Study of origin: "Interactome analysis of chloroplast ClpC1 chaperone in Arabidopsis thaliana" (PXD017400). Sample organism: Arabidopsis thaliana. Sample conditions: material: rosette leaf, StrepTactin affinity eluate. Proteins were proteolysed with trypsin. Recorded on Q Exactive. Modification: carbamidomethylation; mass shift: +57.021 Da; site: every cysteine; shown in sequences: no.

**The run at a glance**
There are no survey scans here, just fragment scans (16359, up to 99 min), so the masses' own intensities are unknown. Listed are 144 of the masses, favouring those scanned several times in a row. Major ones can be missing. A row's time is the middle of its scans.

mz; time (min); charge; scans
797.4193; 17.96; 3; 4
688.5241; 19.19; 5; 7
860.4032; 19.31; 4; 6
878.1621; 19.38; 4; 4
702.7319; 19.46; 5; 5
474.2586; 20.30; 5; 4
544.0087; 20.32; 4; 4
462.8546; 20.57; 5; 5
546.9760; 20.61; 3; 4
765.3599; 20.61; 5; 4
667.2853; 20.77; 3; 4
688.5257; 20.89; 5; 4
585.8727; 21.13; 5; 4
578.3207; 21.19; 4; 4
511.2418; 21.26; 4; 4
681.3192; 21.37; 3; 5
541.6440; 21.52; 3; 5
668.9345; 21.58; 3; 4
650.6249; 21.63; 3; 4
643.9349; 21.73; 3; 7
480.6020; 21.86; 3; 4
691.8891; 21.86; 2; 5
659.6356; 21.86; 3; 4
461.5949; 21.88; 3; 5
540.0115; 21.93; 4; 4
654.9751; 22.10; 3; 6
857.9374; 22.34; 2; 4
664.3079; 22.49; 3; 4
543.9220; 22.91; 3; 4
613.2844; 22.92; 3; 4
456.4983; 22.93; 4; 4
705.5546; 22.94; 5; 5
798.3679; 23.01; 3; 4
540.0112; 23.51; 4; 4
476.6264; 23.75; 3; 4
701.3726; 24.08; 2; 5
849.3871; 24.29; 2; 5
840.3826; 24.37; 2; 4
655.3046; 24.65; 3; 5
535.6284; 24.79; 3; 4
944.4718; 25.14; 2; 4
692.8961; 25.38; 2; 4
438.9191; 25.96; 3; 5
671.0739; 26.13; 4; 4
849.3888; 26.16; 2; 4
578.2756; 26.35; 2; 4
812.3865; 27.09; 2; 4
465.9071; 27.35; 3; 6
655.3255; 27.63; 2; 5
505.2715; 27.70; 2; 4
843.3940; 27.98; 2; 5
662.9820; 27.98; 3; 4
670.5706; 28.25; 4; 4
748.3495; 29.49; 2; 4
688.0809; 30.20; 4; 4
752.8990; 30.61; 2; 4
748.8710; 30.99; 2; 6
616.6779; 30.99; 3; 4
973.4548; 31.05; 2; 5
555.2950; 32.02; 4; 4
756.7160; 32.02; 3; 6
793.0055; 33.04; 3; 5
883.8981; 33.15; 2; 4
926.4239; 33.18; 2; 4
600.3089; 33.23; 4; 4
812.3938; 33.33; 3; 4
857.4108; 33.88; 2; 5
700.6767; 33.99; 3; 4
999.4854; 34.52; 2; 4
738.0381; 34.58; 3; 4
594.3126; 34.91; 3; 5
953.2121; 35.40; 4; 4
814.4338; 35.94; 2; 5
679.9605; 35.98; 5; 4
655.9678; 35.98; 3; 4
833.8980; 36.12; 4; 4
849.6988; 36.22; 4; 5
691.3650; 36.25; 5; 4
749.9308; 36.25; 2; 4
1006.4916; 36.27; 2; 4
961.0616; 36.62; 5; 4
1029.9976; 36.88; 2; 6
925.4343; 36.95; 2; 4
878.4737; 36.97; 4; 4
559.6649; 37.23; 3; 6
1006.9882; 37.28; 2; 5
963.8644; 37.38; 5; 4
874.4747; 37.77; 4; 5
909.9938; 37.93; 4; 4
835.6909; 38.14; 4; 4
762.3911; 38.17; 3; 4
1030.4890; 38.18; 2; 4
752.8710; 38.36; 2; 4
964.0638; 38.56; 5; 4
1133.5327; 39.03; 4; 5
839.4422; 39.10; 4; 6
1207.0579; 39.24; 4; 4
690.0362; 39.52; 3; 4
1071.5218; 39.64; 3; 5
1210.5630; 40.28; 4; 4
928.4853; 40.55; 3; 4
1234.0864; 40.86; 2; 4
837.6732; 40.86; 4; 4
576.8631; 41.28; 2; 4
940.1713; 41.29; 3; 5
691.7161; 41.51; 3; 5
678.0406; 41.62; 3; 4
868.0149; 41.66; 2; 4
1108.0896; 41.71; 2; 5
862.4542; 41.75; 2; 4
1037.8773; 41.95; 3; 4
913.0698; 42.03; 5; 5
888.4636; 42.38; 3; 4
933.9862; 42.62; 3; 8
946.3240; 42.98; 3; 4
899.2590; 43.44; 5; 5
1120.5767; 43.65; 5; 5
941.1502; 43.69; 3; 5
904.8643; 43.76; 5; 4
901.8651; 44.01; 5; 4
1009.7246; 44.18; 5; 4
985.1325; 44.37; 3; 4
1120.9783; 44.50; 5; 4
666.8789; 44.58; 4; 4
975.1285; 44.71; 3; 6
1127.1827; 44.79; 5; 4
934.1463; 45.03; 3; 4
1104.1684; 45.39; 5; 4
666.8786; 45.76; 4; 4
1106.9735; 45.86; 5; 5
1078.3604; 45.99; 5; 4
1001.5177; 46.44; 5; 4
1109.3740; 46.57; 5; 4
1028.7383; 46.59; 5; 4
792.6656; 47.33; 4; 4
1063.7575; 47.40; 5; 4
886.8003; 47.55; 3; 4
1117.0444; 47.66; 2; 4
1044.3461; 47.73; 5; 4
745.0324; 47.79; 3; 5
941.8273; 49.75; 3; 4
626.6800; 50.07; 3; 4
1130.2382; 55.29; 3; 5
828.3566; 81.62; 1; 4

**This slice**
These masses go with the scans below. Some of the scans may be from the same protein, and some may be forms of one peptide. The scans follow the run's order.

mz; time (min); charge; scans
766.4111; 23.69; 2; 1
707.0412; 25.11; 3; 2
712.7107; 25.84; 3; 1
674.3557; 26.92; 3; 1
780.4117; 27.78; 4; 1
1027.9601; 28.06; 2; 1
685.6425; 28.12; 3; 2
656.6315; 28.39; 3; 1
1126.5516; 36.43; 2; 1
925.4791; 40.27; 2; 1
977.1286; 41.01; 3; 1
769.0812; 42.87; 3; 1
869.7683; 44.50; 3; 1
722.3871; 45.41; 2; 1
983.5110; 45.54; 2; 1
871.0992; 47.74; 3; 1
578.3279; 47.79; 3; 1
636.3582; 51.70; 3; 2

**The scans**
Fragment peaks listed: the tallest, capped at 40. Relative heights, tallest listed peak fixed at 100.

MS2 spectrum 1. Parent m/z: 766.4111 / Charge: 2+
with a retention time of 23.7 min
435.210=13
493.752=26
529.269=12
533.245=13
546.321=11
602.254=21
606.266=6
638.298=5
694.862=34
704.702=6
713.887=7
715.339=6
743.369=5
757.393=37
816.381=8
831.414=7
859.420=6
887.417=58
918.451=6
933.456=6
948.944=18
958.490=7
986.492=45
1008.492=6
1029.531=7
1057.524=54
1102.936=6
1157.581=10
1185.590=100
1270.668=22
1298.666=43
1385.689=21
Annotated peaks: 435.210 b8-H2O^2, 493.752 b9^2, 529.269 b10^2, 546.321 y5, 602.254 b5, 715.339 b6, 757.393 parent-H2O^2, 816.381 b7, 887.417 b8, 958.490 a9, 986.492 b9, 1029.531 a10, 1057.524 b10, 1185.590 b11, 1270.668 a12, 1298.666 b12, 1385.689 b13
Top candidate: NRTDDLTAVAQISK
Assignment confidence: 0.99
Source protein: Alanine-tRNA ligase, putative (DUF760) (At1g48450, Q9LP80)

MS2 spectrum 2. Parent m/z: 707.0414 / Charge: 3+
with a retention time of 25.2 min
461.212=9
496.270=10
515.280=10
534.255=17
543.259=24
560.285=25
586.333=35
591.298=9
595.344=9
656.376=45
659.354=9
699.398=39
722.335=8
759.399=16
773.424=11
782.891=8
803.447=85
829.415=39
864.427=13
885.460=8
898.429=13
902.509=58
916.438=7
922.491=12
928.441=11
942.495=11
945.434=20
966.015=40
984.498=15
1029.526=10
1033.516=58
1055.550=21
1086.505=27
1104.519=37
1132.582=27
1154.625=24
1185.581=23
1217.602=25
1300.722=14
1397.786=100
Annotated peaks: 595.344 int. PPSTIV, 656.376 y7, 699.398 y14^2, 722.335 b8, 803.447 y8, 885.460 y18-NH3^2, 898.429 b10-H2O, 902.509 y9, 916.438 b10, 922.491 y19^2, 966.015 y20^2, 1086.505 b12-H2O, 1104.519 b12, 1217.602 b13, 1300.722 y13, 1397.786 y14
Top candidate: TSSGSSSKPPSTIVFGNAAVPK
Assignment confidence: 0.90
Source protein: Eukaryotic aspartyl protease family protein (F15G16.210, Q9M356)

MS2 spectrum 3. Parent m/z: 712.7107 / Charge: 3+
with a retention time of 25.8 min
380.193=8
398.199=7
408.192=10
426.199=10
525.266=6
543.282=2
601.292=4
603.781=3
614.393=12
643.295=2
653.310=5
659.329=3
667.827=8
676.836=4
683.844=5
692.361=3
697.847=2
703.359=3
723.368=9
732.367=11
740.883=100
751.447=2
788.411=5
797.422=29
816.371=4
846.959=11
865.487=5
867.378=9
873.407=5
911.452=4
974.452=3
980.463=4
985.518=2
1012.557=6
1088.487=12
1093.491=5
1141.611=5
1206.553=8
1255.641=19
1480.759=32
Annotated peaks: 426.199 b5-H2O, 525.266 b6-H2O, 543.282 b6, 614.393 y5, 683.844 y11-NH3^2, 692.361 y11^2, 732.367 y12-NH3^2, 740.883 y12^2, 751.447 y6, 788.411 y13-H2O^2, 797.422 y13^2, 846.959 y14^2, 865.487 y7, 1012.557 y8, 1141.611 y9, 1255.641 y10, 1480.759 y12
Top candidate: EGGSIVLPQNEFNHPELKK
Assignment confidence: 0.99
Source protein: Eukaryotic translation initiation factor 3 subunit K (TIF3K1, Q9SZA3)

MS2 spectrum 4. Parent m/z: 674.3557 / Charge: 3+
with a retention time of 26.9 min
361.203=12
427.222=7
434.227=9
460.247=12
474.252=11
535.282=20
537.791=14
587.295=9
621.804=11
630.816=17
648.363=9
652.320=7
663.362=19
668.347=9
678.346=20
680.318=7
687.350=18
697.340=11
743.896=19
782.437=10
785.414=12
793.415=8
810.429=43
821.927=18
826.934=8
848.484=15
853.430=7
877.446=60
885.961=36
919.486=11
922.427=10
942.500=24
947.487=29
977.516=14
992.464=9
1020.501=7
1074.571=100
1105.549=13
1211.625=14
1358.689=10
Annotated peaks: 361.203 b3-H2O, 427.222 int. PESI, 434.227 y4, 474.252 b8^2, 535.282 y5, 537.791 y10^2, 587.295 b10^2, 621.804 b11-H2O^2, 630.816 b11^2, 648.363 y6, 663.362 b6, 668.347 parent-H2O^3, 678.346 b12-H2O^2, 687.350 b12^2, 743.896 b13^2, 782.437 a7, 785.414 b14-H2O^2, 793.415 y14^2, 810.429 b7, 821.927 y15^2, 848.484 y8, 877.446 y16-NH3^2, 885.961 y16^2, 942.500 y17^2, 947.487 b8, 977.516 y9, 1074.571 y10, 1211.625 y11, 1358.689 y12
Top candidate: HIQGVQFHPESIITTEGK
Assignment confidence: 0.99
Source protein: Anthranilate synthase beta subunit 1, chloroplastic (ASB1, Q42565) (or a close relative)

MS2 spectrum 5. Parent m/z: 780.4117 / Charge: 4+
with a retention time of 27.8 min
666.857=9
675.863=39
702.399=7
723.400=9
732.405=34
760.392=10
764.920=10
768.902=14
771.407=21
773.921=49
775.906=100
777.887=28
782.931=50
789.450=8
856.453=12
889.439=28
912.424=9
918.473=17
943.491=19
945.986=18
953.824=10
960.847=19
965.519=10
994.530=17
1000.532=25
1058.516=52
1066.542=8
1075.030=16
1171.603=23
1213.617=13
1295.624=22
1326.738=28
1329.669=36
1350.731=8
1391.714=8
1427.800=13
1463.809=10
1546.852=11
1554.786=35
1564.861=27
Annotated peaks: 666.857 b12-H2O^2, 675.863 b12^2, 723.400 b13-H2O^2, 732.405 b13^2, 773.921 b14-H2O^2, 775.906 parent-H2O^4, 777.887 y14^2, 782.931 b14^2, 856.453 y7, 943.491 y8, 953.824 b26^3, 960.847 y26^3, 965.519 b18-H2O^2, 994.530 y27^3, 1058.516 y9, 1171.603 y10, 1329.669 y12, 1350.731 b12, 1463.809 b13, 1546.852 b14-H2O, 1554.786 y14, 1564.861 b14
Top candidate: HTEALFGRPEIVITPQGTIDSSKDEHIK
Assignment confidence: 0.90
Source protein: Alanine-tRNA ligase, putative (DUF760) (At1g48450, Q9LP80)

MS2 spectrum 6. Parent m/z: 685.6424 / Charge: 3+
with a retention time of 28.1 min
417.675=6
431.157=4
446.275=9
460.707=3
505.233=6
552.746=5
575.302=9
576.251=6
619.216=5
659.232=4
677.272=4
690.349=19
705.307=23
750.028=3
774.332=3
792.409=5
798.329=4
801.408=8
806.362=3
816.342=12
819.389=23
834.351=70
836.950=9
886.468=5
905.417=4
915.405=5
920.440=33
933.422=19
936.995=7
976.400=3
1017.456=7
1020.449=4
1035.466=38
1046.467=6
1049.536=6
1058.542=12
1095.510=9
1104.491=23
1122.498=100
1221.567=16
Annotated peaks: 417.675 b8^2, 431.157 int. DEW, 446.275 y3, 505.233 b5, 552.746 y9-H2O^2, 690.349 y5, 705.307 b7, 816.342 b8-H2O, 819.389 y6, 834.351 b8, 915.405 b9-H2O, 920.440 y7, 933.422 b9, 1017.456 y8-H2O, 1020.449 b10, 1035.466 y8, 1104.491 y9-H2O, 1122.498 y9, 1221.567 y10
Top candidate: SKSSDAEEVSDTEDEWLK
Assignment confidence: 0.99
Source protein: At5g52960 (MNB8.2, Q9LVV6)

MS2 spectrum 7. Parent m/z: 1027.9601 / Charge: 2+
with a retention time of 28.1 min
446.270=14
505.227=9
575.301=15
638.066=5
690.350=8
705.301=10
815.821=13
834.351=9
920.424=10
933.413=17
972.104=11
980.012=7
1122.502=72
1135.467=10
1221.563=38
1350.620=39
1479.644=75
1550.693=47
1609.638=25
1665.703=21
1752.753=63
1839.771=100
The same neutral mass as scan 6, in a different charge state and at about the same time. Shared peaks include scan 6's b7, b8, b9, y3, y5, y7, y9 and y10.
Annotated peaks: 446.270 y3, 505.227 b5, 690.350 y5, 705.301 b7, 834.351 b8, 920.424 y7, 933.413 b9, 1122.502 y9, 1135.467 b11, 1221.563 y10, 1350.620 y11, 1479.644 y12, 1550.693 y13, 1609.638 b15, 1665.703 y14, 1752.753 y15, 1839.771 y16
Top candidate: SKSSDAEEVSDTEDEWLK
Assignment confidence: 0.99
Source protein: At5g52960 (MNB8.2, Q9LVV6)

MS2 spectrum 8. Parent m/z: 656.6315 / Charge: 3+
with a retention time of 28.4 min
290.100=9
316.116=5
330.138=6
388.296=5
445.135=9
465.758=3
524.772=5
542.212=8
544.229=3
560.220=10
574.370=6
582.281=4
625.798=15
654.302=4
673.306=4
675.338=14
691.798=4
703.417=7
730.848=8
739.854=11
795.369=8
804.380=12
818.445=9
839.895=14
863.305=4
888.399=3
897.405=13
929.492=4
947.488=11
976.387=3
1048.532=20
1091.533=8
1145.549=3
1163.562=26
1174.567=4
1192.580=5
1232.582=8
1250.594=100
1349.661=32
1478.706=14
Annotated peaks: 290.100 b3, 316.116 int. DAE, 388.296 y3, 524.772 y8^2, 574.370 y4, 582.281 y9^2, 625.798 y10^2, 675.338 y11^2, 703.417 y5, 730.848 y12-H2O^2, 739.854 y12^2, 795.369 y13-H2O^2, 804.380 y13^2, 818.445 y6, 839.895 y14^2, 888.399 y15-H2O^2, 897.405 y15^2, 947.488 y7, 1048.532 y8, 1145.549 y9-H2O, 1163.562 y9, 1232.582 y10-H2O, 1250.594 y10, 1349.661 y11, 1478.706 y12
Top candidate: SSDAEEVSDTEDEWLKK
Assignment confidence: 0.99
Source protein: At5g52960 (MNB8.2, Q9LVV6)

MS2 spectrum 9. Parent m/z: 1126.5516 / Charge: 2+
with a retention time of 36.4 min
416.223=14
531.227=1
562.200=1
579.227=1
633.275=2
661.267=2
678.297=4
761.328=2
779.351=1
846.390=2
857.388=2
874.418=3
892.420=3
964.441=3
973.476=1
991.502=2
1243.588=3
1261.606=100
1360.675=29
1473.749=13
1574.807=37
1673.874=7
Annotated peaks: 416.223 y4, 562.200 b5-NH3, 579.227 b5, 661.267 b6-NH3, 678.297 b6, 761.328 b7-H2O, 779.351 b7, 874.418 b8-H2O, 892.420 b8, 964.441 y10, 973.476 b9-H2O, 991.502 b9, 1243.588 y13-H2O, 1261.606 y13, 1360.675 y14, 1473.749 y15, 1574.807 y16, 1673.874 y17
Top candidate: FMDANVTLVPSITSSSADPSGR
Assignment confidence: 0.90
Source protein: Alanine-tRNA ligase, putative (DUF760) (At1g48450, Q9LP80)

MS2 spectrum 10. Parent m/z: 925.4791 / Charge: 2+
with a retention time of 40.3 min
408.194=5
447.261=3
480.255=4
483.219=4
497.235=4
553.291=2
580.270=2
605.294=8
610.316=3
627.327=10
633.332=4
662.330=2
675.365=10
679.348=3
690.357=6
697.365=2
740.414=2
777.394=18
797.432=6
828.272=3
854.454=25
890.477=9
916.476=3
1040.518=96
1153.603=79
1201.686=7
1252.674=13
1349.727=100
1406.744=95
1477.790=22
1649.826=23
Annotated peaks: 480.255 y4, 483.219 b6-H2O, 580.270 b7-H2O, 627.327 y5, 675.365 y13^2, 679.348 b8-H2O, 740.414 y6, 797.432 y7, 854.454 y8, 916.476 parent-H2O^2, 1040.518 y10, 1153.603 y11, 1252.674 y12, 1349.727 y13, 1406.744 y14, 1477.790 y15, 1649.826 y17
Top candidate: SIGDAGPVIDAGGIFAYAR
Assignment confidence: 0.99
Source protein: 3-isopropylmalate dehydratase small subunit 2 (SSU2, Q9ZW84)

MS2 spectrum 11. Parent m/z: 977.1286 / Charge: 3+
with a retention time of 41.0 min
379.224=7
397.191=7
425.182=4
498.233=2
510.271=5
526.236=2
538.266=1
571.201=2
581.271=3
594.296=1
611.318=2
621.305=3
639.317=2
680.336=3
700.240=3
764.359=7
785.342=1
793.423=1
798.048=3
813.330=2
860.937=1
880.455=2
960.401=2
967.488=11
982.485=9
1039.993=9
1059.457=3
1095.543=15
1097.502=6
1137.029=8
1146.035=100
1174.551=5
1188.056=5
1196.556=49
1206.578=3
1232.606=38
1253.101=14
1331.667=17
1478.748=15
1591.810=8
Annotated peaks: 425.182 b4, 510.271 a5, 538.266 b5, 571.201 int. PDDGGE, 581.271 y5, 611.318 a6, 621.305 b6-H2O, 639.317 b6, 680.336 y6, 793.423 y7, 860.937 y15^2, 880.455 y8, 967.488 y9, 982.485 y18^2, 1039.993 y19^2, 1095.543 y10, 1097.502 y20^2, 1137.029 y21-H2O^2, 1146.035 y21^2, 1188.056 y22-NH3^2, 1196.556 y22^2, 1232.606 y11, 1253.101 y23^2, 1331.667 y12, 1478.748 y13, 1591.810 y14
Top candidate: GYGFITPDDGGEELFVHQSSIVSDGFR
Assignment confidence: 0.99
Source protein: Cold shock domain-containing protein 3 (CSP3, Q94C69)

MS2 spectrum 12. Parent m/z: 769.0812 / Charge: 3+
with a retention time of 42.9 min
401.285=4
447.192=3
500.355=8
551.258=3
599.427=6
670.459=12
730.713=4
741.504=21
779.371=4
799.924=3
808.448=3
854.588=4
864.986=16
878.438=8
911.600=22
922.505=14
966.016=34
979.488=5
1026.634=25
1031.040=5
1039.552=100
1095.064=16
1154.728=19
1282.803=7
Annotated peaks: 401.285 y3, 447.192 int. DLW[Dioxidation], 500.355 y4, 599.427 y5, 670.459 y6, 741.504 y7, 799.924 y14-NH3^2, 808.448 y14^2, 854.588 y8, 864.986 y15^2, 911.600 y9, 922.505 y16^2, 966.016 y17^2, 1026.634 y10, 1031.040 y18-NH3^2, 1039.552 y18^2, 1095.064 y19-NH3^2, 1154.728 y11, 1282.803 y12
Top candidate: VQFSDLW[Dioxidation]DQKDGIAAVVLLR
Assignment confidence: 0.85
Source protein: Thioredoxin superfamily protein (At5g65840, Q8L5Y8)

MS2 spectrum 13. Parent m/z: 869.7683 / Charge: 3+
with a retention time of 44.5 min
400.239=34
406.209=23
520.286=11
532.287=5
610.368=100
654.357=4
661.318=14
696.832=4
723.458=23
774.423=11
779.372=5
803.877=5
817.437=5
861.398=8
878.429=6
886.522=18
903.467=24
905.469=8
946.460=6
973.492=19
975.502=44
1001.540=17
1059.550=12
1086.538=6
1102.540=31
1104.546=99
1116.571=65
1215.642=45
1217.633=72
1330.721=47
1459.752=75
Annotated peaks: 610.368 y5, 661.318 b10^2, 696.832 b11^2, 723.458 y6, 803.877 b13^2, 861.398 b14^2, 886.522 y7, 1001.540 y8, 1104.546 b18^2, 1116.571 y9, 1215.642 y10
Top candidate: [Formyl]-WVDKIYELMDAVDDYIPIPQR
Assignment confidence: 0.25
Source protein: Elongation factor Tu, chloroplastic (TUFA, P17745), if the peptide is right

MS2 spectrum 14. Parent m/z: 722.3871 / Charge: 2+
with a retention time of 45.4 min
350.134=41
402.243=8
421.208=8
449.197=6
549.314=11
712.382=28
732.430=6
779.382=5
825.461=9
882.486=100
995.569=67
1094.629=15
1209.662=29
Annotated peaks: 350.134 b3, 402.243 y4, 421.208 a4, 449.197 b4, 549.314 y5, 712.382 y6, 825.461 y7, 882.486 y8, 995.569 y9, 1094.629 y10, 1209.662 y11
Top candidate: AYDVLGLYFGLGR
Assignment confidence: 0.99
Source protein: Thioredoxin superfamily protein (At5g65840, Q8L5Y8)

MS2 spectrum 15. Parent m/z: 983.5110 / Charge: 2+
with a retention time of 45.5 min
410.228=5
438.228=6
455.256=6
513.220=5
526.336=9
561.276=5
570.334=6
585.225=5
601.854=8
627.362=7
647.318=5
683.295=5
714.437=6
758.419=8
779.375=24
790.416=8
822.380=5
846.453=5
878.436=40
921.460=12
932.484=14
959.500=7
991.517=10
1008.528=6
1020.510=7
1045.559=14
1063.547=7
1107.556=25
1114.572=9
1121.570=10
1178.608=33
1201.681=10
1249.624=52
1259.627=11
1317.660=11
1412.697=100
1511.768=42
Annotated peaks: 438.228 b5-NH3, 455.256 b5, 570.334 y4, 627.362 y5, 790.416 y6, 921.460 y7, 1020.510 y8, 1045.559 b11, 1107.556 y9, 1178.608 y10, 1249.624 y11, 1412.697 y12, 1511.768 y13
Top candidate: LGVGQVYAASVMYGYFLK
Assignment confidence: 0.99
Source protein: Alanine-tRNA ligase, putative (DUF760) (At1g48450, Q9LP80)

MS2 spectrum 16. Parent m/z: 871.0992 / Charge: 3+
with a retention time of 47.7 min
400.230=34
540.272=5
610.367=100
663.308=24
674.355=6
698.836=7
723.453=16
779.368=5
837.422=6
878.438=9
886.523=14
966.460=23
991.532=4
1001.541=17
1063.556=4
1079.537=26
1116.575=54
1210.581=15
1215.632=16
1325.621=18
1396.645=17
Annotated peaks: 400.230 y3, 540.272 b8^2, 610.367 y5, 663.308 b10^2, 674.355 b5, 698.836 b11^2, 723.453 y6, 837.422 b6, 886.523 y7, 966.460 b7, 1001.541 y8, 1079.537 b8, 1116.575 y9, 1210.581 b9, 1215.632 y10, 1325.621 b10, 1396.645 b11
Top candidate: W[Dioxidation]VDKIYELMDAVDDYIPIPQR
Assignment confidence: 0.85
Source protein: Elongation factor Tu, chloroplastic (TUFA, P17745)

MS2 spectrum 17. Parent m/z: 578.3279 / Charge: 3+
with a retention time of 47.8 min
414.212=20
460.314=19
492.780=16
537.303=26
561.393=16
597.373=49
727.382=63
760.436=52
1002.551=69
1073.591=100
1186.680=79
Annotated peaks: 414.212 int. IYH, 460.314 y4, 492.780 y8-H2O^2, 537.303 y9^2, 597.373 y5, 760.436 y6, 1002.551 y8, 1073.591 y9, 1186.680 y10
Top candidate: AFQTVLAEIYHIISK
Assignment confidence: 0.90
Source protein: Ras-related protein RABA2d (RABA2D, Q9FIF9)

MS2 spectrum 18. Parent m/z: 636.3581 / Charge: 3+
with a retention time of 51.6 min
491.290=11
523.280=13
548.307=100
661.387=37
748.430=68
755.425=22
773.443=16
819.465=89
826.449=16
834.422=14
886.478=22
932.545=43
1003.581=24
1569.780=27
Annotated peaks: 491.290 y5, 548.307 y6, 661.387 y7, 748.430 y8, 755.425 b8-H2O, 773.443 b8, 819.465 y9, 886.478 b9-H2O, 932.545 y10, 1003.581 y11
Top candidate: TTLTAALTMALASIGSSVAK
Assignment confidence: 0.90
Source protein: Elongation factor Tu, chloroplastic (TUFA, P17745)

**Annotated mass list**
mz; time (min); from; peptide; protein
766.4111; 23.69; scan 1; NRTDDLTAVAQISK; Alanine-tRNA ligase, putative (DUF760) (Q9LP80)
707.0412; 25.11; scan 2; TSSGSSSKPPSTIVFGNAAVPK; F15G16.210
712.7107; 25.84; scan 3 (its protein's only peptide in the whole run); EGGSIVLPQNEFNHPELKK; TIF3K1 (rests on one peptide)
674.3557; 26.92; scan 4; HIQGVQFHPESIITTEGK; ASB1 (or a close relative)
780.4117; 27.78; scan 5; HTEALFGRPEIVITPQGTIDSSKDEHIK; Alanine-tRNA ligase, putative (DUF760) (Q9LP80)
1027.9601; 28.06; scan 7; SKSSDAEEVSDTEDEWLK; MNB8.2
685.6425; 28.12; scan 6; SKSSDAEEVSDTEDEWLK; MNB8.2
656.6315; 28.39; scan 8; SSDAEEVSDTEDEWLKK; MNB8.2
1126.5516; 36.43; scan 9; FMDANVTLVPSITSSSADPSGR; Alanine-tRNA ligase, putative (DUF760) (Q9LP80)
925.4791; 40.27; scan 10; SIGDAGPVIDAGGIFAYAR; SSU2
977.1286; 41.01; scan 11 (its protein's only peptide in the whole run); GYGFITPDDGGEELFVHQSSIVSDGFR; CSP3 (rests on one peptide)
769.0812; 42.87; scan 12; VQFSDLW[Dioxidation]DQKDGIAAVVLLR; Thioredoxin superfamily protein (Q8L5Y8)
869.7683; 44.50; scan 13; [Formyl]-WVDKIYELMDAVDDYIPIPQR (only a guess); TUFA, if the peptide is right
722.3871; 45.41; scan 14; AYDVLGLYFGLGR; Thioredoxin superfamily protein (Q8L5Y8)
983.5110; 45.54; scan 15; LGVGQVYAASVMYGYFLK; Alanine-tRNA ligase, putative (DUF760) (Q9LP80)
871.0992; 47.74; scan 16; W[Dioxidation]VDKIYELMDAVDDYIPIPQR; TUFA
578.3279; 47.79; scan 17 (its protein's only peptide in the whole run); AFQTVLAEIYHIISK; RABA2D (rests on one peptide)
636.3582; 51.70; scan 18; TTLTAALTMALASIGSSVAK; TUFA

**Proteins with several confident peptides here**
- Scans 1, 5, 9 and 15: 4 peptides of Alanine-tRNA ligase, putative (DUF760) (At1g48450, Q9LP80). These scans cover residues 169-190, 223-254 and 360-387 of its 423 residues.
- Scans 6, 7 and 8: 2 peptides of At5g52960 (MNB8.2, Q9LVV6). These scans cover residues 62-80 of its 170 residues.
- Scans 12 and 14: 2 peptides of Thioredoxin superfamily protein (At5g65840, Q8L5Y8). These scans cover residues 105-124 and 185-197 of its 275 residues.
- Scans 16 and 18: 2 peptides of Elongation factor Tu, chloroplastic (TUFA, P17745). These scans cover residues 93-112 and 262-282 of its 476 residues. Scan 13 may belong here too.